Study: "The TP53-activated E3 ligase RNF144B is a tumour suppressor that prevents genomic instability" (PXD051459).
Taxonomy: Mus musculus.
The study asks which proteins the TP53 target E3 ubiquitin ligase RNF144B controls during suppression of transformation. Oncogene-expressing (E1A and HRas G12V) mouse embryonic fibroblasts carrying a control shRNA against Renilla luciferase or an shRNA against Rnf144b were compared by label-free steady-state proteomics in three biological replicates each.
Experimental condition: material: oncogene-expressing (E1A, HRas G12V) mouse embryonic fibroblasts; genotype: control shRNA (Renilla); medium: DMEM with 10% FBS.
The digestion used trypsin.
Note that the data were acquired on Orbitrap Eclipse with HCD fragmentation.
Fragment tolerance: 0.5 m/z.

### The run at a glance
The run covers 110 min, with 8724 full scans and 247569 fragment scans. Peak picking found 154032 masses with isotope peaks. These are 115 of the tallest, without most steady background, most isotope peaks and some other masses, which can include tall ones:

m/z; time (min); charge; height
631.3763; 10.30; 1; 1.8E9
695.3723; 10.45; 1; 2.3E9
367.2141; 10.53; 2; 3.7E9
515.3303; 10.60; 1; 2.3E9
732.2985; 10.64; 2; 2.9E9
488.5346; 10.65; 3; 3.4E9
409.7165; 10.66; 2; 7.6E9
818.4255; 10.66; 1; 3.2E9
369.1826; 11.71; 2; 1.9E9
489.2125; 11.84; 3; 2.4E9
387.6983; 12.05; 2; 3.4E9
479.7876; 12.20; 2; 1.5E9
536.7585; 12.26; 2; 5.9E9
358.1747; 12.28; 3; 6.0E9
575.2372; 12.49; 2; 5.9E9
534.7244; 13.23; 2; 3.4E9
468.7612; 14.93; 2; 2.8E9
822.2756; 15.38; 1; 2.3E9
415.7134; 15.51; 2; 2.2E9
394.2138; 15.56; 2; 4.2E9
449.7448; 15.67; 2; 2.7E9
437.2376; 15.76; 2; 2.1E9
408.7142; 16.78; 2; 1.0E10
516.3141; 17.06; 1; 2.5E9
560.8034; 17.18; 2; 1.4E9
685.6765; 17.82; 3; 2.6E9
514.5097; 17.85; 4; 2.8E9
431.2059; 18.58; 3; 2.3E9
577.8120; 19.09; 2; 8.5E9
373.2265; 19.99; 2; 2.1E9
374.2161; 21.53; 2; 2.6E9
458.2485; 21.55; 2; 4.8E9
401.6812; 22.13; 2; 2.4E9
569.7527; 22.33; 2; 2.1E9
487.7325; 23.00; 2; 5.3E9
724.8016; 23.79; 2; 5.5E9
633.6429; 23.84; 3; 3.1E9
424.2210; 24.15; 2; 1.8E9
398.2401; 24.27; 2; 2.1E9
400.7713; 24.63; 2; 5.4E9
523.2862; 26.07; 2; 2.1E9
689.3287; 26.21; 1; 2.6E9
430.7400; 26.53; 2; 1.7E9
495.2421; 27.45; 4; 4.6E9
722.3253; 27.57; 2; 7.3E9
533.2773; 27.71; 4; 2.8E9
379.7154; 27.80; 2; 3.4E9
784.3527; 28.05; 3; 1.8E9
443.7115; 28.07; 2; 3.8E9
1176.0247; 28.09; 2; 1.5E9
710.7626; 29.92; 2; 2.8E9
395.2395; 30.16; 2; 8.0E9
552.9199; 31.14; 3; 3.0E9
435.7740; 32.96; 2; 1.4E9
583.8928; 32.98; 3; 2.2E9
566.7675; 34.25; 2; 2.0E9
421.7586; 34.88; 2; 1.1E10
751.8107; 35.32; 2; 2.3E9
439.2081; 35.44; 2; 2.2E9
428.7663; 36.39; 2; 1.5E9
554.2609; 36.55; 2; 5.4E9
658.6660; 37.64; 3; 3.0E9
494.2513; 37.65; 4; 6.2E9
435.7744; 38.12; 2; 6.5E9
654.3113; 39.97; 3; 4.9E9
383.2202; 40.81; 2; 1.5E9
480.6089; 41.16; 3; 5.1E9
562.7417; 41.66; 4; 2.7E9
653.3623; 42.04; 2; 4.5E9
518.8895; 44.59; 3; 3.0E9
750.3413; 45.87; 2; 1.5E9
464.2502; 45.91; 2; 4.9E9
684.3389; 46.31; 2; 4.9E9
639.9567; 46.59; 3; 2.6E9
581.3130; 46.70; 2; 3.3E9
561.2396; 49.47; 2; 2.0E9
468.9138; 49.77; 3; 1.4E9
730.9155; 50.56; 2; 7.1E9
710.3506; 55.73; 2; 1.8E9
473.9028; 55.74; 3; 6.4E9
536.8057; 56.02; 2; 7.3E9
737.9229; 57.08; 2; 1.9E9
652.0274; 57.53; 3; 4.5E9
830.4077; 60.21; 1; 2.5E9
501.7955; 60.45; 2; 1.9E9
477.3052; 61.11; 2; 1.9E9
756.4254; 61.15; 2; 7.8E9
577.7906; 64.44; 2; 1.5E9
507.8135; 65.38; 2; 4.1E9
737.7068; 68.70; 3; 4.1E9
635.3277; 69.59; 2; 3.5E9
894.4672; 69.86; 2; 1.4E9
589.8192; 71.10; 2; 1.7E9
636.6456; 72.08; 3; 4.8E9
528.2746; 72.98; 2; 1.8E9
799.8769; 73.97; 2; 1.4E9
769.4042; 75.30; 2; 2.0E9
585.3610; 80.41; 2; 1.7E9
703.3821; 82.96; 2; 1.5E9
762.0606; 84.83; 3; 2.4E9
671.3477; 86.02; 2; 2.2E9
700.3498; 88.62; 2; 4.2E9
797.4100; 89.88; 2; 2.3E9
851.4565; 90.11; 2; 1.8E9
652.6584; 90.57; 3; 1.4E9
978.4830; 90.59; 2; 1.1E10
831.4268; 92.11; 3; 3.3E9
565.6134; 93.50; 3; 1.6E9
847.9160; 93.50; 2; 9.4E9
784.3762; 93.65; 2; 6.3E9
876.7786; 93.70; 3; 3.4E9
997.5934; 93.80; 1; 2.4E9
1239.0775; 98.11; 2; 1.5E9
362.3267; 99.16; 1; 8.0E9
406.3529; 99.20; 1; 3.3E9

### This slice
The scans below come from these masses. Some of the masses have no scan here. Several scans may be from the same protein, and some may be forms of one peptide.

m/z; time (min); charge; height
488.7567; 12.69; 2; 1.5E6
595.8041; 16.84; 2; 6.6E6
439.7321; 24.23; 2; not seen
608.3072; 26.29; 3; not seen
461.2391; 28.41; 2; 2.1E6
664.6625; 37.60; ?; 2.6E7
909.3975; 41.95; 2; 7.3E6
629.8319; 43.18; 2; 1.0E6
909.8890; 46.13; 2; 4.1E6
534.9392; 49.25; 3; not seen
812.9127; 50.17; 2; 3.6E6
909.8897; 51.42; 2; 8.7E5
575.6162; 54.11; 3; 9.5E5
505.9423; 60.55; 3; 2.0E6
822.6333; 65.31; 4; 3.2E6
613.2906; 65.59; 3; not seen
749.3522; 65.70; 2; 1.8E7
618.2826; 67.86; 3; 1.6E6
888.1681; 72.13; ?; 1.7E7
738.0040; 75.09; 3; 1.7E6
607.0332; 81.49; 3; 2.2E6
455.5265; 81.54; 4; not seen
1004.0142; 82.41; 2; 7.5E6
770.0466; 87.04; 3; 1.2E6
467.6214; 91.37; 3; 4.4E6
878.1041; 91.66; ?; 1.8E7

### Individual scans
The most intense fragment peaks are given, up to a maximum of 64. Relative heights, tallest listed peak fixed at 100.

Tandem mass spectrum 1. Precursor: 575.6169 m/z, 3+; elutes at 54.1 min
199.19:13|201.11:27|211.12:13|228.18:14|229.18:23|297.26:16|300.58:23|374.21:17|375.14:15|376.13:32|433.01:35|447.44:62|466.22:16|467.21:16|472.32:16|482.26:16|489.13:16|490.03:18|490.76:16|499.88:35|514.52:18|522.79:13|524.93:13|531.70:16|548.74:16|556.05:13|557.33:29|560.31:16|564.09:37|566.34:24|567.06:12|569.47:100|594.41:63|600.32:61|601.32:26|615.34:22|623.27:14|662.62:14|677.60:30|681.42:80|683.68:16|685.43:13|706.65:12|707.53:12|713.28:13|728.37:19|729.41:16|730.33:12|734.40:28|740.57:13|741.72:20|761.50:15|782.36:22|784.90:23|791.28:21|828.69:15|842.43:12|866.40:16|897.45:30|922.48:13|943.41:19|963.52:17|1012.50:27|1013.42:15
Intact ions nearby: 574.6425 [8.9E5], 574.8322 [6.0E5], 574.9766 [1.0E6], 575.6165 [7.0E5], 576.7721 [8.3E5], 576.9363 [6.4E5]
Shortlist:
1. ARFPQLDDTSFANSR 99%
Source protein: Fatty acid synthase (Fasn, P19096)
Peak identities: 376.13 -> y(3), 447.44 -> y(4), 594.41 -> y(5), 681.42 -> y(6), 782.36 -> y(7), 897.45 -> y(8), 1012.50 -> y(9), 228.18 -> b(2), 600.32 -> b(5), 713.28 -> b(6), 943.41 -> b(8), 522.79 -> b(9)^2, 566.34 -> b(10)^2, 211.12 -> b(2)-NH3, 472.32 -> b(4) or b(8)^2, 601.32 -> b(5) M+1, 1013.42 -> y(9) M+1

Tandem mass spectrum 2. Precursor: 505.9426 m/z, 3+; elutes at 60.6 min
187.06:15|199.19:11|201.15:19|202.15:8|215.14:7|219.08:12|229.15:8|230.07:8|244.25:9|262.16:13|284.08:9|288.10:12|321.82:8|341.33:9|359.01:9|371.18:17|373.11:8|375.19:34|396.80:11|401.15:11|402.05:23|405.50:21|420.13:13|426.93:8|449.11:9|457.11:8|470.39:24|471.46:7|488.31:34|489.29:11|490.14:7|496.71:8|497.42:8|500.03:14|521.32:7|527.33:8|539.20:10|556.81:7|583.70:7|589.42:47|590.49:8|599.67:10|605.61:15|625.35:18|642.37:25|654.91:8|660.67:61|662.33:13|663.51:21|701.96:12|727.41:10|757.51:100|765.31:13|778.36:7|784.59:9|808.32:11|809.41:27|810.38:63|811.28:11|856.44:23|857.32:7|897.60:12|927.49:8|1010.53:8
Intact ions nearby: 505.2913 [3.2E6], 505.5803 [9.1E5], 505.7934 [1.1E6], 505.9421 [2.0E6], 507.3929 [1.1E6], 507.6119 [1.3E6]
Shortlist:
1. RDVVGN(deam)DVATILSR 98%
Source protein: Actin-binding protein WASF2 (Wasf2, Q8BH43)
Peak identities: 262.16 -> y(2), 375.19 -> y(3), 488.31 -> y(4), 589.42 -> y(5), 660.67 -> y(6), 371.18 -> b(3), 527.33 -> b(5), 642.37 -> b(6), 757.51 -> b(7), 856.44 -> b(8), 927.49 -> b(9), 625.35 -> b(6)-NH3, 1010.53 -> b(10)-H2O, 244.25 -> a(2) or y(2)-H2O, 470.39 -> b(4) or y(4)-H2O, 500.03 -> prec-H2O^3, 489.29 -> y(4) M+1, 590.49 -> y(5) M+1, 857.32 -> b(8) M+1

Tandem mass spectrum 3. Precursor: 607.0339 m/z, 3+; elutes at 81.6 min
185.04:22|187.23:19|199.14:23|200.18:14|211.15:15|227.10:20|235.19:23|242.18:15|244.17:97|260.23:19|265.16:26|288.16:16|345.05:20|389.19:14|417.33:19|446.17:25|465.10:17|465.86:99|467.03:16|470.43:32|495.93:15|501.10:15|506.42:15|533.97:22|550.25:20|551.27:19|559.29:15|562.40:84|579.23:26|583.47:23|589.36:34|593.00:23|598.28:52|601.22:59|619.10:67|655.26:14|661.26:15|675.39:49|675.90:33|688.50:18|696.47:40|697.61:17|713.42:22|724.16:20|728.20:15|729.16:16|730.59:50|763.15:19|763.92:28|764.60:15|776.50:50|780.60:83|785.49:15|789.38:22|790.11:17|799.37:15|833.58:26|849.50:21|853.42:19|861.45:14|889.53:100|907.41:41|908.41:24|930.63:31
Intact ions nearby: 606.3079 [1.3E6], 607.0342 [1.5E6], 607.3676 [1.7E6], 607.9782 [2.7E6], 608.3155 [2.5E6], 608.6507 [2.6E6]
Shortlist:
1. VYRDELLPHILPLLK 99%
Source protein: Transportin-1 (Tnpo1, Q8BFY9)
Peak identities: 260.23 -> y(2), 187.23 -> y(3)^2, 470.43 -> y(4), 583.47 -> y(5), 696.47 -> y(6), 833.58 -> y(7), 417.33 -> y(7)^2, 930.63 -> y(8), 465.86 -> y(8)^2, 579.23 -> y(10)^2, 776.50 -> b(6), 889.53 -> b(7), 562.40 -> b(9)^2, 619.10 -> b(10)^2, 675.39 -> b(11)^2, 724.16 -> b(12)^2, 780.60 -> b(13)^2, 242.18 -> y(2)-H2O, 235.19 -> a(2), 601.22 -> prec-H2O^3, 697.61 -> y(6) M+1

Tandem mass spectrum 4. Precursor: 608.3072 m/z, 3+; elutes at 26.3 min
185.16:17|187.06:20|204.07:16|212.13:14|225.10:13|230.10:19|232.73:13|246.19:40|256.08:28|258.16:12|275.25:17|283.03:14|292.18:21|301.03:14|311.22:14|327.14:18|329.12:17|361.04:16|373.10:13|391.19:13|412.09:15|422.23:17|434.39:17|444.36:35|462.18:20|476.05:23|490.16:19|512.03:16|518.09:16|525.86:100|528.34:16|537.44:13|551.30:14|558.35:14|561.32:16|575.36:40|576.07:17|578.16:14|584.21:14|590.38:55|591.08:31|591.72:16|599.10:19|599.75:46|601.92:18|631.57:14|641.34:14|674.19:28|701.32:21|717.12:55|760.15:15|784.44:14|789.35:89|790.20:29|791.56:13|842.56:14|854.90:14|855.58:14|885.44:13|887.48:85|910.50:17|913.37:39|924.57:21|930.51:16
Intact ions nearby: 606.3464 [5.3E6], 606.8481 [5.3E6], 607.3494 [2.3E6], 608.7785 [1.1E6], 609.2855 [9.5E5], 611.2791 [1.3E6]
Shortlist:
1. RNEQN(deam)GAAAHVIAEDVK 90%
2. RN(deam)EQNGAAAHVIAEDVK 5%
Too few site-determining ions to place the modification firmly.
Source protein: DNA-directed RNA polymerase II subunit RPB1 (Polr2a, P08775)
Peak identities, assuming the first: 246.19 -> y(2), 361.04 -> y(3), 490.16 -> y(4), 561.32 -> y(5), 674.19 -> y(6), 910.50 -> y(8), 591.08 -> y(12)^2, 528.34 -> b(4), 913.37 -> b(9), 525.86 -> b(10)^2, 575.36 -> b(11)^2, 789.35 -> b(15)^2

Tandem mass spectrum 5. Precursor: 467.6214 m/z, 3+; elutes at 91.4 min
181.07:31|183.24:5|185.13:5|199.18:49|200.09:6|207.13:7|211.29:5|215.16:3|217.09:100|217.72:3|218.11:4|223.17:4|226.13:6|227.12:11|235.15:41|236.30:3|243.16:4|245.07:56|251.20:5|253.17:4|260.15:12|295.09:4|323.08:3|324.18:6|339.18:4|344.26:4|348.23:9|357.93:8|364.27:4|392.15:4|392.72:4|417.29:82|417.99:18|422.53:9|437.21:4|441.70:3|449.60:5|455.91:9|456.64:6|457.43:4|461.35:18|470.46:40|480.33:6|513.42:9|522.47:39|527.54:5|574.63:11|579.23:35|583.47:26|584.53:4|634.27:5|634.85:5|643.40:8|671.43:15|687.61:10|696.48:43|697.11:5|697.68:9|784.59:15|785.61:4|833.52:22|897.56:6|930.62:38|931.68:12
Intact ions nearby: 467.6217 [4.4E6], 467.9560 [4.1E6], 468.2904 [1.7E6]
Relative to scan 3, the neutral mass is about 418.24 Da lighter. The peaks in common include scan 3's y(2), y(4), y(5), y(6), y(7), y(7)^2, y(8) and y(10)^2.
Shortlist:
1. DELLPHILPLLK 99%
Source protein: Transportin-1 (Tnpo1, Q8BFY9)
Peak identities: 260.15 -> y(2), 470.46 -> y(4), 583.47 -> y(5), 696.48 -> y(6), 833.52 -> y(7), 417.29 -> y(7)^2, 930.62 -> y(8), 522.47 -> y(9)^2, 579.23 -> y(10)^2, 643.40 -> y(11)^2, 245.07 -> b(2), 243.16 -> y(2)-NH3, 217.09 -> a(2), 584.53 -> y(5) M+1, 931.68 -> y(8) M+1

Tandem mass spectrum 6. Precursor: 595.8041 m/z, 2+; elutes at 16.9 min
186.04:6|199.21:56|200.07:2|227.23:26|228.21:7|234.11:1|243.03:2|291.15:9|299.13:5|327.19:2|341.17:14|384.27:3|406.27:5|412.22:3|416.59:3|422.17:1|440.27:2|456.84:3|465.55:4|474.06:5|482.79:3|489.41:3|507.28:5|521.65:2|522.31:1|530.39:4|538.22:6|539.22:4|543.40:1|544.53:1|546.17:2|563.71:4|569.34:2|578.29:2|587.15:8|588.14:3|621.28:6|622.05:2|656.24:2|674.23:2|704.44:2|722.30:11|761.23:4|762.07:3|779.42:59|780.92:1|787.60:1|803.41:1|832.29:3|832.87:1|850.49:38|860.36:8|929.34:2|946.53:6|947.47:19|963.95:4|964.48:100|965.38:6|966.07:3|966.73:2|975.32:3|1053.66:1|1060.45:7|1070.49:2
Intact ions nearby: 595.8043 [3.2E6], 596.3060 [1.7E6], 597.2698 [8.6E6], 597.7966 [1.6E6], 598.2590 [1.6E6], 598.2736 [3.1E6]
Shortlist:
1. ILNAGTNTDGSK 99%
Source protein: Fatty acid synthase (Fasn, P19096)
Peak identities: 291.15 -> y(3), 406.27 -> y(4), 507.28 -> y(5), 621.28 -> y(6), 722.30 -> y(7), 779.42 -> y(8), 850.49 -> y(9), 964.48 -> y(10), 482.79 -> y(10)^2, 227.23 -> b(2), 341.17 -> b(3), 412.22 -> b(4), 946.53 -> y(10)-H2O, 947.47 -> y(10)-NH3, 1060.45 -> y(11)-NH3, 199.21 -> a(2), 384.27 -> a(4), 965.38 -> y(10) M+1

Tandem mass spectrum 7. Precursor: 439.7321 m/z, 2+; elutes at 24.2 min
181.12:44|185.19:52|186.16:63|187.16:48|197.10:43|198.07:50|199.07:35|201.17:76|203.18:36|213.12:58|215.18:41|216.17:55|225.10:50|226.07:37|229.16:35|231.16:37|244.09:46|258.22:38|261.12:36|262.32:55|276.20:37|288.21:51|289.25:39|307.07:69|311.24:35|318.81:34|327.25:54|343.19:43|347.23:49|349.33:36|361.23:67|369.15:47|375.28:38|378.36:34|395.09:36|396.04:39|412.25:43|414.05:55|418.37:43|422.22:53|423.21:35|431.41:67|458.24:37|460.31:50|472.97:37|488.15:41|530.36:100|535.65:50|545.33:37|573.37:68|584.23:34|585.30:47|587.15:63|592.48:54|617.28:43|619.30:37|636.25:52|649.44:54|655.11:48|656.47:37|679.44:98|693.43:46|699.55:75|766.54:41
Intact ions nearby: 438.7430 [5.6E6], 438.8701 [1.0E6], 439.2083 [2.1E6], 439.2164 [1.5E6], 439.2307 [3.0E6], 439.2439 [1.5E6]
Shortlist: no peptide assigned

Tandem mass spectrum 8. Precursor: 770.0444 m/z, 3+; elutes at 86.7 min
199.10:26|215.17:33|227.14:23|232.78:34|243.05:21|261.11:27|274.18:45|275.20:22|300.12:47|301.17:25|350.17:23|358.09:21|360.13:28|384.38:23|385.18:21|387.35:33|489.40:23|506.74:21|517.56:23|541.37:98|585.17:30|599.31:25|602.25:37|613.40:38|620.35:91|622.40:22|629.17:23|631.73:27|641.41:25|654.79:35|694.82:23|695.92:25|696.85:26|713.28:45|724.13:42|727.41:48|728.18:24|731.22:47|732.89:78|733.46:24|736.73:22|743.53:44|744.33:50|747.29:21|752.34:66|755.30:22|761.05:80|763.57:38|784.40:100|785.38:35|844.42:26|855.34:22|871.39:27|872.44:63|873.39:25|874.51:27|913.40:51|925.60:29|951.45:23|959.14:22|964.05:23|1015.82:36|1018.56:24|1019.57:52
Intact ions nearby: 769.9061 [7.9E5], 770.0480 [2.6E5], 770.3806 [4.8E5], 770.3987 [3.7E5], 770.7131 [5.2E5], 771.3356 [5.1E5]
Shortlist:
1. MELDLELPAGASPAEGGGPGGGGLR 99%
Source protein: P2R1A-PPP2R2A-interacting phosphatase regulator 1 (Pabir1, Q9DB52)
Peak identities: 613.40 -> y(7), 727.41 -> y(9), 784.40 -> y(10), 913.40 -> y(11), 541.37 -> y(13)^2, 585.17 -> y(14)^2, 620.35 -> y(15)^2, 732.89 -> y(18)^2, 261.11 -> b(2), 602.25 -> b(5), 731.22 -> b(6), 844.42 -> b(7), 925.60 -> b(20)^2, 959.14 -> y(22)-H2O^2, 243.05 -> b(2)-H2O, 713.28 -> b(6)-H2O, 785.38 -> y(10) M+1

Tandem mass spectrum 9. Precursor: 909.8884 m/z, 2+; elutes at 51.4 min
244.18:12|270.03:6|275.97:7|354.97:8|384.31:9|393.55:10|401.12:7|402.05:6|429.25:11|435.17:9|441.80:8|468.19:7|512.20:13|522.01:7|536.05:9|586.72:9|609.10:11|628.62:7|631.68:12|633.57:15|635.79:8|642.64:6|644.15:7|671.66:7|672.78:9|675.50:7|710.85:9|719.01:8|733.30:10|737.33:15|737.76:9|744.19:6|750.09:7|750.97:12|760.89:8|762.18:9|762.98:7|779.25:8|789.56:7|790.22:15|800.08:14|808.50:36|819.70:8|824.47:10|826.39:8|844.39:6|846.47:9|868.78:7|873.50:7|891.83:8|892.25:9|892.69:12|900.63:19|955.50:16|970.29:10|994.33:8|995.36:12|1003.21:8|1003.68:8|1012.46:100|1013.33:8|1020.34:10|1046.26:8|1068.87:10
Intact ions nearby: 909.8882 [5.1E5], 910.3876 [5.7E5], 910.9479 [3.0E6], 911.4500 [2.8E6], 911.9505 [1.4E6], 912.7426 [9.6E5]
Shortlist:
1. GN(deam)AGQTNYGFANSTMER 90%
Source protein: Fatty acid synthase (Fasn, P19096)
Peak identities: 435.17 -> y(3), 737.33 -> y(6), 808.50 -> y(7), 955.50 -> y(8), 1012.46 -> y(9), 244.18 -> b(3), 429.25 -> b(5), 644.15 -> b(7), 512.20 -> b(6)-H2O, 789.56 -> b(8)-H2O, 846.47 -> b(9)-H2O, 401.12 -> a(5), 1013.33 -> y(9) M+1

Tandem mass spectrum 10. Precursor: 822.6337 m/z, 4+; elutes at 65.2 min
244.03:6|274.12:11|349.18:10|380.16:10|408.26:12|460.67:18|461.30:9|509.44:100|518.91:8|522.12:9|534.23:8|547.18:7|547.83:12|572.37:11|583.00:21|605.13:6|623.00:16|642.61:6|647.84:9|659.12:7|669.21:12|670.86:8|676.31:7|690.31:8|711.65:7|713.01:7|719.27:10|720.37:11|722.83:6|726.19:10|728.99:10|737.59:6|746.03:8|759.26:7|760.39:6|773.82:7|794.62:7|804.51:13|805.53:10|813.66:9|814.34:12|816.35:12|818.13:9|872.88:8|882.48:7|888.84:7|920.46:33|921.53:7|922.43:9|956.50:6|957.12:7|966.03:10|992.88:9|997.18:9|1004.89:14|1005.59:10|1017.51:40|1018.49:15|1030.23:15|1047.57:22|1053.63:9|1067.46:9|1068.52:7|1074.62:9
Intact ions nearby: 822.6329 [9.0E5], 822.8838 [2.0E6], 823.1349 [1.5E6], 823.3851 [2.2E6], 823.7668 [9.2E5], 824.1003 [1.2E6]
Shortlist:
1. (ac)-SDYNTGGPPPGPPPPAGGGGGAAGAGGGPPPGPPGAGDR 90%
Source protein: Far upstream element-binding protein 2 (Khsrp, Q3U0V1)
Peak identities: 572.37 -> y(6), 669.21 -> y(7), 726.19 -> y(8), 920.46 -> y(10), 1017.51 -> y(11), 509.44 -> y(11)^2, 1074.62 -> y(12), 872.88 -> y(23)^2, 956.50 -> y(25)^2, 1004.89 -> y(26)^2, 1053.63 -> y(27)^2, 408.26 -> b(3), 522.12 -> b(4), 605.13 -> b(5)-H2O, 719.27 -> b(7)-H2O, 816.35 -> b(8)-H2O, 1067.46 -> b(11)-H2O, 380.16 -> a(3), 818.13 -> prec-H2O^4, 921.53 -> y(10) M+1, 1018.49 -> y(11) M+1

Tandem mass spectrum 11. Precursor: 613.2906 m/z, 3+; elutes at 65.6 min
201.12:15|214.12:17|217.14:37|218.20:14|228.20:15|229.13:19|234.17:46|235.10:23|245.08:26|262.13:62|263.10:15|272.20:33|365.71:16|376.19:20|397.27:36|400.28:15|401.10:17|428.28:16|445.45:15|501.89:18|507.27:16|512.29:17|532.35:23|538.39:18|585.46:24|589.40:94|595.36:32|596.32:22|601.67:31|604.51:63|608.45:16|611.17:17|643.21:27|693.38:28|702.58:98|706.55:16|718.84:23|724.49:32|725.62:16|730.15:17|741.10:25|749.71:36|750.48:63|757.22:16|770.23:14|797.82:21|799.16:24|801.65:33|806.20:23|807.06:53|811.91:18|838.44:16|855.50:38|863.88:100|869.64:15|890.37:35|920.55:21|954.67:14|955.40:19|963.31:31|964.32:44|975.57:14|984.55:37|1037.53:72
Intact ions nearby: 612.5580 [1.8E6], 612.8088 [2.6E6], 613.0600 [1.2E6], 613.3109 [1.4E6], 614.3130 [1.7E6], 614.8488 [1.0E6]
Shortlist:
1. RISDEEC(cam)FVLGMEPR 99%
Source protein: DNA-directed RNA polymerase II subunit RPB1 (Polr2a, P08775)
Peak identities: 272.20 -> y(2), 532.35 -> y(4), 589.40 -> y(5), 702.58 -> y(6), 801.65 -> y(7), 365.71 -> b(6)^2, 890.37 -> b(7), 1037.53 -> b(8), 401.10 -> y(3) or y(7)^2

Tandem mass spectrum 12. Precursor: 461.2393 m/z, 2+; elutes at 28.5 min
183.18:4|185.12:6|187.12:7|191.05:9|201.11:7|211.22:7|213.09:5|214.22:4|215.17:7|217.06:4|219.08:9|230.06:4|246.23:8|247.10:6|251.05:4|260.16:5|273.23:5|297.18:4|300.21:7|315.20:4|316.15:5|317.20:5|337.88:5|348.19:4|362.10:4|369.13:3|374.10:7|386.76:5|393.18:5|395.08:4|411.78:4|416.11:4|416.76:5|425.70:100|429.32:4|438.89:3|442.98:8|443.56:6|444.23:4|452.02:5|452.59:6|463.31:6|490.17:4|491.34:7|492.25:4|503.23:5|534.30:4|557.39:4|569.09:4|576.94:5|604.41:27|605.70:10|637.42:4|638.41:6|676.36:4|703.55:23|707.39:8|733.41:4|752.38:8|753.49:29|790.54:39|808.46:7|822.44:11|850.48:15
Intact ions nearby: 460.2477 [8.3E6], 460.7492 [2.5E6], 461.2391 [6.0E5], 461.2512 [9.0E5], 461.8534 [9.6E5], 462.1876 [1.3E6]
Shortlist:
1. MSVTEGGIK 99%
Source protein: DNA-directed RNA polymerase II subunit RPB1 (Polr2a, P08775)
Peak identities: 260.16 -> y(2), 317.20 -> y(3), 604.41 -> y(6), 703.55 -> y(7), 790.54 -> y(8), 219.08 -> b(2), 201.11 -> b(2)-H2O, 191.05 -> a(2)

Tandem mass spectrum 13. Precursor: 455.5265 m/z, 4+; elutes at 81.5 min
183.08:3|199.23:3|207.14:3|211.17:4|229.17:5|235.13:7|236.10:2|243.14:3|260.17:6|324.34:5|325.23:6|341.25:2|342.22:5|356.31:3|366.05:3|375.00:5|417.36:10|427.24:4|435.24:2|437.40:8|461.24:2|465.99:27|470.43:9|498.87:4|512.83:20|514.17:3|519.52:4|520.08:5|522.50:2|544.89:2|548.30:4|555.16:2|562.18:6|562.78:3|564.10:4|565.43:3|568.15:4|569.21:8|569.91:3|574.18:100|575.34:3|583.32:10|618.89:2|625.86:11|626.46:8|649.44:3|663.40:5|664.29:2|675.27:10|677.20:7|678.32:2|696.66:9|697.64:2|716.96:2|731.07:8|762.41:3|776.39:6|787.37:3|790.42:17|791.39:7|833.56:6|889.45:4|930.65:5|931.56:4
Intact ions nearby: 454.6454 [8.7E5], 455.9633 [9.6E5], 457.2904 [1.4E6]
The same neutral mass as scan 3, in a different charge state and at about the same time. Shared peaks include scan 3's y(2), y(4), y(5), y(6), y(7), y(7)^2, y(8) and y(8)^2.
Shortlist:
1. VYRDELLPHILPLLK 99%
Source protein: Transportin-1 (Tnpo1, Q8BFY9)
Peak identities: 260.17 -> y(2), 470.43 -> y(4), 583.32 -> y(5), 696.66 -> y(6), 833.56 -> y(7), 417.36 -> y(7)^2, 930.65 -> y(8), 465.99 -> y(8)^2, 522.50 -> y(9)^2, 574.18 -> y(14)^3, 663.40 -> b(5), 776.39 -> b(6), 889.45 -> b(7), 618.89 -> b(10)^2, 675.27 -> b(11)^2, 235.13 -> a(2), 664.29 -> b(5) M+1, 697.64 -> y(6) M+1

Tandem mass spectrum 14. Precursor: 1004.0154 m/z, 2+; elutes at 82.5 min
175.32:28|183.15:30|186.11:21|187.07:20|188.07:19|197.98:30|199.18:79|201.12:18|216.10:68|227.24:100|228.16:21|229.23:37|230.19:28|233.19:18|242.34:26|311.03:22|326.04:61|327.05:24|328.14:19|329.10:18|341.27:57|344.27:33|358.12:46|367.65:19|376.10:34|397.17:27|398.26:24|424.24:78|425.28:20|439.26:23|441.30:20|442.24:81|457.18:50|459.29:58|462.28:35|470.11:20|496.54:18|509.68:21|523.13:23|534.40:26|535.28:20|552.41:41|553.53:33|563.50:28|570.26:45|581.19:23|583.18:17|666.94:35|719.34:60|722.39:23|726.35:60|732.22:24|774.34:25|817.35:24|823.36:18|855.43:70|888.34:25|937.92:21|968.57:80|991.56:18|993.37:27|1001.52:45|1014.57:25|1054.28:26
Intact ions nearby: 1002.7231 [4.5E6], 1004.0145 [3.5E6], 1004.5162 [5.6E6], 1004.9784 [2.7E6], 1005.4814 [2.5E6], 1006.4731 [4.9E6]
Shortlist:
1. LLNTQPMLQLEYTATDR 99%
Source protein: Fatty acid synthase (Fasn, P19096)
Peak identities: 462.28 -> y(4), 726.35 -> y(6), 855.43 -> y(7), 968.57 -> y(8), 719.34 -> y(12)^2, 227.24 -> b(2), 341.27 -> b(3), 442.24 -> b(4), 570.26 -> b(5), 424.24 -> b(4)-H2O, 552.41 -> b(5)-H2O, 199.18 -> a(2)

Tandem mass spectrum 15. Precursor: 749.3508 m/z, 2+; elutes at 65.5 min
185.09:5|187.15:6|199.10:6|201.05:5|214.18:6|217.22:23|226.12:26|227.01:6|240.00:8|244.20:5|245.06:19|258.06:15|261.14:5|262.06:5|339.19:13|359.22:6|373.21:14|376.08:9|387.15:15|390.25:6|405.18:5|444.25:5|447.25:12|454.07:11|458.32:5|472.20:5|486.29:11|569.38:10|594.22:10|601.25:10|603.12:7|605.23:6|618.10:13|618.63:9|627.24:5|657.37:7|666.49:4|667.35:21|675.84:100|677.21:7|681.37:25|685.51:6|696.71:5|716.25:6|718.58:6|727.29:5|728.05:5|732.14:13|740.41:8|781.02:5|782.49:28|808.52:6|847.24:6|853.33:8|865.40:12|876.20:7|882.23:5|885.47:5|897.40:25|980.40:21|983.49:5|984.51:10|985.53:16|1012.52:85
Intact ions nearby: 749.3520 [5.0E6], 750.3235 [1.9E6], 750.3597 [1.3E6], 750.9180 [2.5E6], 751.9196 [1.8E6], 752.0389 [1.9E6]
Relative to scan 1, the neutral mass is about 227.14 Da lighter. Shared peaks include scan 1's y(3), y(4), y(5), y(6), y(7), y(8) and y(9). Shifted by that mass: scan 1's b(5) to 373.21 (b(3) here), b(6) to 486.29 (b(4) here), b(8) to 716.25 (b(6) here).
Shortlist:
1. FPQLDDTSFANSR 99%
Source protein: Fatty acid synthase (Fasn, P19096)
Peak identities: 262.06 -> y(2), 376.08 -> y(3), 447.25 -> y(4), 594.22 -> y(5), 681.37 -> y(6), 782.49 -> y(7), 897.40 -> y(8), 1012.52 -> y(9), 675.84 -> y(12)^2, 245.06 -> b(2), 373.21 -> b(3), 486.29 -> b(4), 601.25 -> b(5), 716.25 -> b(6), 244.20 -> y(2)-H2O, 359.22 -> y(3)-NH3, 217.22 -> a(2), 458.32 -> a(4), 740.41 -> prec-H2O^2

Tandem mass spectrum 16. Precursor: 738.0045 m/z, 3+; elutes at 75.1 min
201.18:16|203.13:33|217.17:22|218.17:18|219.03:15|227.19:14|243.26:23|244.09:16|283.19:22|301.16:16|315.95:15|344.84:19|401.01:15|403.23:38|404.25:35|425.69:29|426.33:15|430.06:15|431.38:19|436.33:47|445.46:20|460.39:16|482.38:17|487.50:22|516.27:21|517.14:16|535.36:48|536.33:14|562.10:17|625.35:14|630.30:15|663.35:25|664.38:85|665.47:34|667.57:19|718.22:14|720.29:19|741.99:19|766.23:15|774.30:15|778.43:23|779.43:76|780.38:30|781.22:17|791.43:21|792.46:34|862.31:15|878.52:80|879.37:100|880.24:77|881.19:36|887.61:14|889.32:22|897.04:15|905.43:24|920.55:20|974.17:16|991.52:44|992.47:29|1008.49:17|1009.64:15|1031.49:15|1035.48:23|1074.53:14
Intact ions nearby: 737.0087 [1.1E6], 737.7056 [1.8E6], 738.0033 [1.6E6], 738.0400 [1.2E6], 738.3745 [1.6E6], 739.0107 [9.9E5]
Shortlist:
1. AMLSGPGQFAEN(deam)ETNEVNFR 50%
2. AMLSGPGQFAENETN(deam)EVNFR 35%
Too few site-determining ions to place the modification firmly.
Source protein: Elongin-C (Eloc, P83940)
Peak identities, assuming the first: 436.33 -> y(3), 535.36 -> y(4), 664.38 -> y(5), 778.43 -> y(6), 879.37 -> y(7), 1008.49 -> y(8), 905.43 -> y(16)^2, 203.13 -> b(2), 403.23 -> b(4), 460.39 -> b(5), 667.57 -> b(13)^2, 991.52 -> y(8)-NH3, 889.32 -> b(9) or b(17)^2, 536.33 -> y(4) M+1, 665.47 -> y(5) M+1, 992.47 -> y(8)-NH3 M+1

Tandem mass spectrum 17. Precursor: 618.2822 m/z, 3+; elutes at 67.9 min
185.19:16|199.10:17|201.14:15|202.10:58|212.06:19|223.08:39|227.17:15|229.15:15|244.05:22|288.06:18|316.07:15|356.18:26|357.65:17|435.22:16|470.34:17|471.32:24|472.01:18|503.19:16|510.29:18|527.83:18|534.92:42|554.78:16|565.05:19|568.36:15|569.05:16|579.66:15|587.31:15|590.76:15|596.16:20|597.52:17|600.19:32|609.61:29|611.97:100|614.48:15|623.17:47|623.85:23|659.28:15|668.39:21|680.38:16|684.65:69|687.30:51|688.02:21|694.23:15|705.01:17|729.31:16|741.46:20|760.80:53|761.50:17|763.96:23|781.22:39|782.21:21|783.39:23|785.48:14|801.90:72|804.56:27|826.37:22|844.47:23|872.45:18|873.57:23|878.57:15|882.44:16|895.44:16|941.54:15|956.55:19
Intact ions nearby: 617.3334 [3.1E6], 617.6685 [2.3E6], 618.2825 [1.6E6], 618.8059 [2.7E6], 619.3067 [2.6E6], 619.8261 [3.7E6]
Shortlist:
1. SNMFGAPEHTPDFGAFK 99%
Source protein: Mitochondrial protein C2orf69 homolog (Q9D9H8)
Peak identities: 781.22 -> y(7), 882.44 -> y(8), 510.29 -> y(9)^2, 623.17 -> y(11)^2, 687.30 -> y(13)^2, 760.80 -> y(14)^2, 826.37 -> y(15)^2, 202.10 -> b(2), 316.07 -> b(3)-NH3, 782.21 -> y(7) M+1

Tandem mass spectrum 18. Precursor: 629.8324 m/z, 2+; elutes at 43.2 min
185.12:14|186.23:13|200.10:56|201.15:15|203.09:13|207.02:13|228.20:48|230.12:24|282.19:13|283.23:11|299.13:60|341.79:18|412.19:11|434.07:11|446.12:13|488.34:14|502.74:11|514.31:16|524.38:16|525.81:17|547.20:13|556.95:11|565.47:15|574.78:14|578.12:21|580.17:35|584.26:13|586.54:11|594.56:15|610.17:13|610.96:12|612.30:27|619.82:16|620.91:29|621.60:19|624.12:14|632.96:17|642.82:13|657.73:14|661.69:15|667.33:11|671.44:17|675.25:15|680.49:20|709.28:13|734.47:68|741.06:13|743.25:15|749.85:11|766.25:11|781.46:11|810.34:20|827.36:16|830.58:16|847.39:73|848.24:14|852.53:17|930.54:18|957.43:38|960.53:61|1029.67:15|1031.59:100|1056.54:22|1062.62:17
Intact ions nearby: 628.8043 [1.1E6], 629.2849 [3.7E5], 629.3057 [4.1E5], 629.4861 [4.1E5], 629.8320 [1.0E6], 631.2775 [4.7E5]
Shortlist:
1. NLALLC(cam)QNQGK 99%
Source protein: Kinesin light chain 1 (Klc1, O88447) (or a close relative)
Peak identities: 446.12 -> y(4), 734.47 -> y(6), 847.39 -> y(7), 960.53 -> y(8), 1031.59 -> y(9), 228.20 -> b(2), 299.13 -> b(3), 412.19 -> b(4), 282.19 -> b(3)-NH3, 667.33 -> b(6)-H2O, 200.10 -> a(2), 620.91 -> prec-H2O^2, 848.24 -> y(7) M+1

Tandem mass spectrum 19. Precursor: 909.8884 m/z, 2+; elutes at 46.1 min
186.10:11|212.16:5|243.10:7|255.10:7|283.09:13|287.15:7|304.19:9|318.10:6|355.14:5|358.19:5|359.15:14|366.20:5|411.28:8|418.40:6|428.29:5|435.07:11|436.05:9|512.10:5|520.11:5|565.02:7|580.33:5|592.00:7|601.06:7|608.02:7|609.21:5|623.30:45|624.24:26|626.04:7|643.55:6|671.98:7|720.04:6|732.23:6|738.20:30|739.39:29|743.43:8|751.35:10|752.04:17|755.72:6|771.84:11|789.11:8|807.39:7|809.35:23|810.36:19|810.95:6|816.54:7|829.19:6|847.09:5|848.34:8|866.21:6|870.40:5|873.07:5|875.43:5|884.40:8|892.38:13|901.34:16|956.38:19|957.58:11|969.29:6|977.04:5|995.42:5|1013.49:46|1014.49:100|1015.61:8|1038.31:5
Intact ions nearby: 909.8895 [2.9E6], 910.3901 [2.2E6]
Shortlist:
1. GNAGQTNYGFAN(deam)STMER 90%
Source protein: Fatty acid synthase (Fasn, P19096)
Peak identities: 304.19 -> y(2), 435.07 -> y(3), 623.30 -> y(5), 738.20 -> y(6), 809.35 -> y(7), 956.38 -> y(8), 1013.49 -> y(9), 243.10 -> b(3), 428.29 -> b(5), 287.15 -> y(2)-NH3, 995.42 -> y(9)-H2O, 751.35 -> y(13)-H2O^2, 283.09 -> b(4)-NH3, 411.28 -> b(5)-NH3

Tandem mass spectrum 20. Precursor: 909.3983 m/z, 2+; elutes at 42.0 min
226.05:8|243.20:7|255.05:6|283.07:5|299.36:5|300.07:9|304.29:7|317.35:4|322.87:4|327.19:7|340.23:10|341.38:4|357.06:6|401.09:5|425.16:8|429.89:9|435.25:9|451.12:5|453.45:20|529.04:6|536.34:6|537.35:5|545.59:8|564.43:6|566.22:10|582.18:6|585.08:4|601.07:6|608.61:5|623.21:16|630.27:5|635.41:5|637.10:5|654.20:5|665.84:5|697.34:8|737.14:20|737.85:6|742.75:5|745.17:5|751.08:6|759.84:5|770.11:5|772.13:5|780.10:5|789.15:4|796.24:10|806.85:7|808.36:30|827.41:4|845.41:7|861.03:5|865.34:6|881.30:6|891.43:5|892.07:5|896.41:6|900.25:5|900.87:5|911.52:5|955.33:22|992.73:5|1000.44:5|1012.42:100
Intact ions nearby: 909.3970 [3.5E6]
Compared with scan 9, the neutral mass is about 0.98 Da lighter. Recurring here: that scan's y(3), y(6), y(7), y(8) and y(9).
Shortlist:
1. GNAGQTNYGFANSTMER 99%
Source protein: Fatty acid synthase (Fasn, P19096)
Peak identities: 304.29 -> y(2), 435.25 -> y(3), 536.34 -> y(4), 623.21 -> y(5), 737.14 -> y(6), 808.36 -> y(7), 955.33 -> y(8), 1012.42 -> y(9), 243.20 -> b(3), 300.07 -> b(4), 226.05 -> b(3)-NH3, 283.07 -> b(4)-NH3, 845.41 -> b(9)-H2O

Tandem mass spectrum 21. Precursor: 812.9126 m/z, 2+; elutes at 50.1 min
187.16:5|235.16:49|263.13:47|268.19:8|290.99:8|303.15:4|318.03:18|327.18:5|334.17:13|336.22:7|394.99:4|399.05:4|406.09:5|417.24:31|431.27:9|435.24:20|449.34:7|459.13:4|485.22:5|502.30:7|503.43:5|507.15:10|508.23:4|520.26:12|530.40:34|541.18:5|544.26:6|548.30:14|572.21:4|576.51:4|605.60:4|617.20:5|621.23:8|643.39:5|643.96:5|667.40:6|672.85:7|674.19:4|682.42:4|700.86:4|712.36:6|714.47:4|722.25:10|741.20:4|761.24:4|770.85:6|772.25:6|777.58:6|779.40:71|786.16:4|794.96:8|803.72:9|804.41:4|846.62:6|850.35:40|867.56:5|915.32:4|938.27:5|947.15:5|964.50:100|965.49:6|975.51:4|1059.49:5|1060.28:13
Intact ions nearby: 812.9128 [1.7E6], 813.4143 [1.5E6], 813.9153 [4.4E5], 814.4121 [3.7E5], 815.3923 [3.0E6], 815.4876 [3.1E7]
Relative to scan 6, this peptide measures about 434.22 Da heavier. Recurring here: that scan's y(3), y(4), y(5), y(6), y(7), y(8), y(9) and y(10). Moved by the same mass: that scan's b(4) to 846.62 (b(8) here).
Shortlist:
1. VYATILNAGTNTDGSK 99%
Source protein: Fatty acid synthase (Fasn, P19096)
Peak identities: 290.99 -> y(3), 406.09 -> y(4), 507.15 -> y(5), 621.23 -> y(6), 722.25 -> y(7), 779.40 -> y(8), 850.35 -> y(9), 964.50 -> y(10), 263.13 -> b(2), 334.17 -> b(3), 435.24 -> b(4), 548.30 -> b(5), 846.62 -> b(8), 1059.49 -> y(11)-H2O, 417.24 -> b(4)-H2O, 643.39 -> b(6)-H2O, 235.16 -> a(2), 520.26 -> a(5), 530.40 -> b(5)-H2O or y(11)-H2O^2, 803.72 -> prec-H2O^2, 508.23 -> y(5) M+1, 965.49 -> y(10) M+1

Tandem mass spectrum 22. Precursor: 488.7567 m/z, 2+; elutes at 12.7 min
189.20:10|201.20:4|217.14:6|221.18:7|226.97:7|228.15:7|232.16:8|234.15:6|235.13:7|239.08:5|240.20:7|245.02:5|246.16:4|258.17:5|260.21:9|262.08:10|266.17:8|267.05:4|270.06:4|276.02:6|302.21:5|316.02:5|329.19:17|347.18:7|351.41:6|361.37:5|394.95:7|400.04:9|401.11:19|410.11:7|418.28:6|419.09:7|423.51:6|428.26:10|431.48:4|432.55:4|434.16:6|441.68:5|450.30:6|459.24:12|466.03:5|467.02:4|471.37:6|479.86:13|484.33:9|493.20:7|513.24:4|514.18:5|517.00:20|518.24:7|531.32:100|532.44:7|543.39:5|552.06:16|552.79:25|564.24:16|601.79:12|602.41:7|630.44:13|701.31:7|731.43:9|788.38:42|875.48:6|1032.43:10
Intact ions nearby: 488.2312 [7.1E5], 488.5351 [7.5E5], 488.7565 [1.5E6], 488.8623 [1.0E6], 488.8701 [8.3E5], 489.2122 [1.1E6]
Shortlist:
1. TSGTVPGTTR 99%
Source protein: Menin (Men1, O88559)
Peak identities: 434.16 -> y(4), 531.32 -> y(5), 266.17 -> y(5)^2, 630.44 -> y(6), 731.43 -> y(7), 788.38 -> y(8), 875.48 -> y(9), 189.20 -> b(2), 246.16 -> b(3), 347.18 -> b(4), 543.39 -> b(6), 701.31 -> b(8), 258.17 -> y(2)-H2O, 513.24 -> y(5)-H2O, 228.15 -> b(3)-H2O, 329.19 -> b(4)-H2O, 428.26 -> b(5)-H2O, 418.28 -> a(5), 479.86 -> prec-H2O^2, 532.44 -> y(5) M+1

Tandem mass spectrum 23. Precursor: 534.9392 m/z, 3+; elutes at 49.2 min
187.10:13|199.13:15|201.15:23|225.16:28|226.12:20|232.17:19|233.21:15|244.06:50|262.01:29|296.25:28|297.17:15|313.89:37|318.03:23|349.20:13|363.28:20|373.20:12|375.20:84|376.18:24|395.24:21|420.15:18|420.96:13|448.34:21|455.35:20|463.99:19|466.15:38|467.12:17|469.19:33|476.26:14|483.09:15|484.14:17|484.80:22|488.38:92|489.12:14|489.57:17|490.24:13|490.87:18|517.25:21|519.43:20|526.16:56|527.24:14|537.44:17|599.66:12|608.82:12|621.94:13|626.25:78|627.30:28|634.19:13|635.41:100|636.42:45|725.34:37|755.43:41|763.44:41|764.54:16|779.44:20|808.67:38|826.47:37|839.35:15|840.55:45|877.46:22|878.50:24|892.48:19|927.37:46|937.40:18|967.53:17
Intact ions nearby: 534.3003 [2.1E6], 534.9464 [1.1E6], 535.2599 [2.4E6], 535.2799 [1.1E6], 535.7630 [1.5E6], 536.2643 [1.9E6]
Shortlist:
1. SHAVAC(cam)VN(deam)QFIISR 70%
2. SHAVAC(cam)VNQ(deam)FIISR 20%
Too few site-determining ions to place the modification firmly.
Source protein: Transportin-1 (Tnpo1, Q8BFY9)
Peak identities, assuming the first: 262.01 -> y(2), 375.20 -> y(3), 488.38 -> y(4), 635.41 -> y(5), 763.44 -> y(6), 878.50 -> y(7), 225.16 -> b(2), 296.25 -> b(3), 395.24 -> b(4), 466.15 -> b(5), 626.25 -> b(6), 313.89 -> b(6)^2, 725.34 -> b(7), 363.28 -> b(7)^2, 484.80 -> b(9)^2, 376.18 -> y(3) M+1, 627.30 -> b(6) M+1, 636.42 -> y(5) M+1, 764.54 -> y(6) M+1

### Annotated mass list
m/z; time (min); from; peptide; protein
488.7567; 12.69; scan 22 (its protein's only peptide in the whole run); TSGTVPGTTR; Men1 (rests on one peptide)
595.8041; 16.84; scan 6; ILNAGTNTDGSK; Fasn
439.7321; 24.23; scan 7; unknown; -
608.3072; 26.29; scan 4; RNEQN(deam)GAAAHVIAEDVK (site uncertain); Polr2a
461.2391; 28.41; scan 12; MSVTEGGIK; Polr2a
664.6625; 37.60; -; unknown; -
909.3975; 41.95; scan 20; GNAGQTNYGFANSTMER; Fasn
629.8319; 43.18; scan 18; NLALLC(cam)QNQGK; Klc1 (or a close relative)
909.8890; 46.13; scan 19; GNAGQTNYGFAN(deam)STMER; Fasn
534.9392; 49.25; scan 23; SHAVAC(cam)VN(deam)QFIISR (site uncertain); Tnpo1
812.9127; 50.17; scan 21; VYATILNAGTNTDGSK; Fasn
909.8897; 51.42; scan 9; GN(deam)AGQTNYGFANSTMER; Fasn
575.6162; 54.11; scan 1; ARFPQLDDTSFANSR; Fasn
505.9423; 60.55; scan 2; RDVVGN(deam)DVATILSR; Wasf2
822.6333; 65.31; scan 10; (ac)-SDYNTGGPPPGPPPPAGGGGGAAGAGGGPPPGPPGAGDR; Khsrp
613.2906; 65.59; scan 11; RISDEEC(cam)FVLGMEPR; Polr2a
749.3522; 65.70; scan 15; FPQLDDTSFANSR; Fasn
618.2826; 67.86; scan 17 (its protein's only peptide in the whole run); SNMFGAPEHTPDFGAFK; Mitochondrial protein C2orf69 homolog (Q9D9H8) (rests on one peptide)
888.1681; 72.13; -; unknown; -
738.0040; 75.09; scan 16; AMLSGPGQFAEN(deam)ETNEVNFR (site uncertain); Eloc
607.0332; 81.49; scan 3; VYRDELLPHILPLLK; Tnpo1
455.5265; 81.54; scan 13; VYRDELLPHILPLLK; Tnpo1
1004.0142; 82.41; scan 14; LLNTQPMLQLEYTATDR; Fasn
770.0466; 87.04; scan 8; MELDLELPAGASPAEGGGPGGGGLR; Pabir1
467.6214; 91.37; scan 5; DELLPHILPLLK; Tnpo1
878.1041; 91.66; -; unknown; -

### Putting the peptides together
- Scans 1, 6, 9, 14, 15, 19, 20 and 21: 6 peptides of Fatty acid synthase (Fasn, P19096). These scans cover residues 242-257, 1254-1270, 1703-1717 and 2020-2036 of its 2504 residues.
- Scans 3, 5, 13 and 23: 3 peptides of Transportin-1 (Tnpo1, Q8BFY9). These scans cover residues 200-213 and 397-411 of its 898 residues.
- Scans 4, 11 and 12: 3 peptides of DNA-directed RNA polymerase II subunit RPB1 (Polr2a, P08775). These scans cover residues 34-42, 227-241 and 292-308 of its 1970 residues.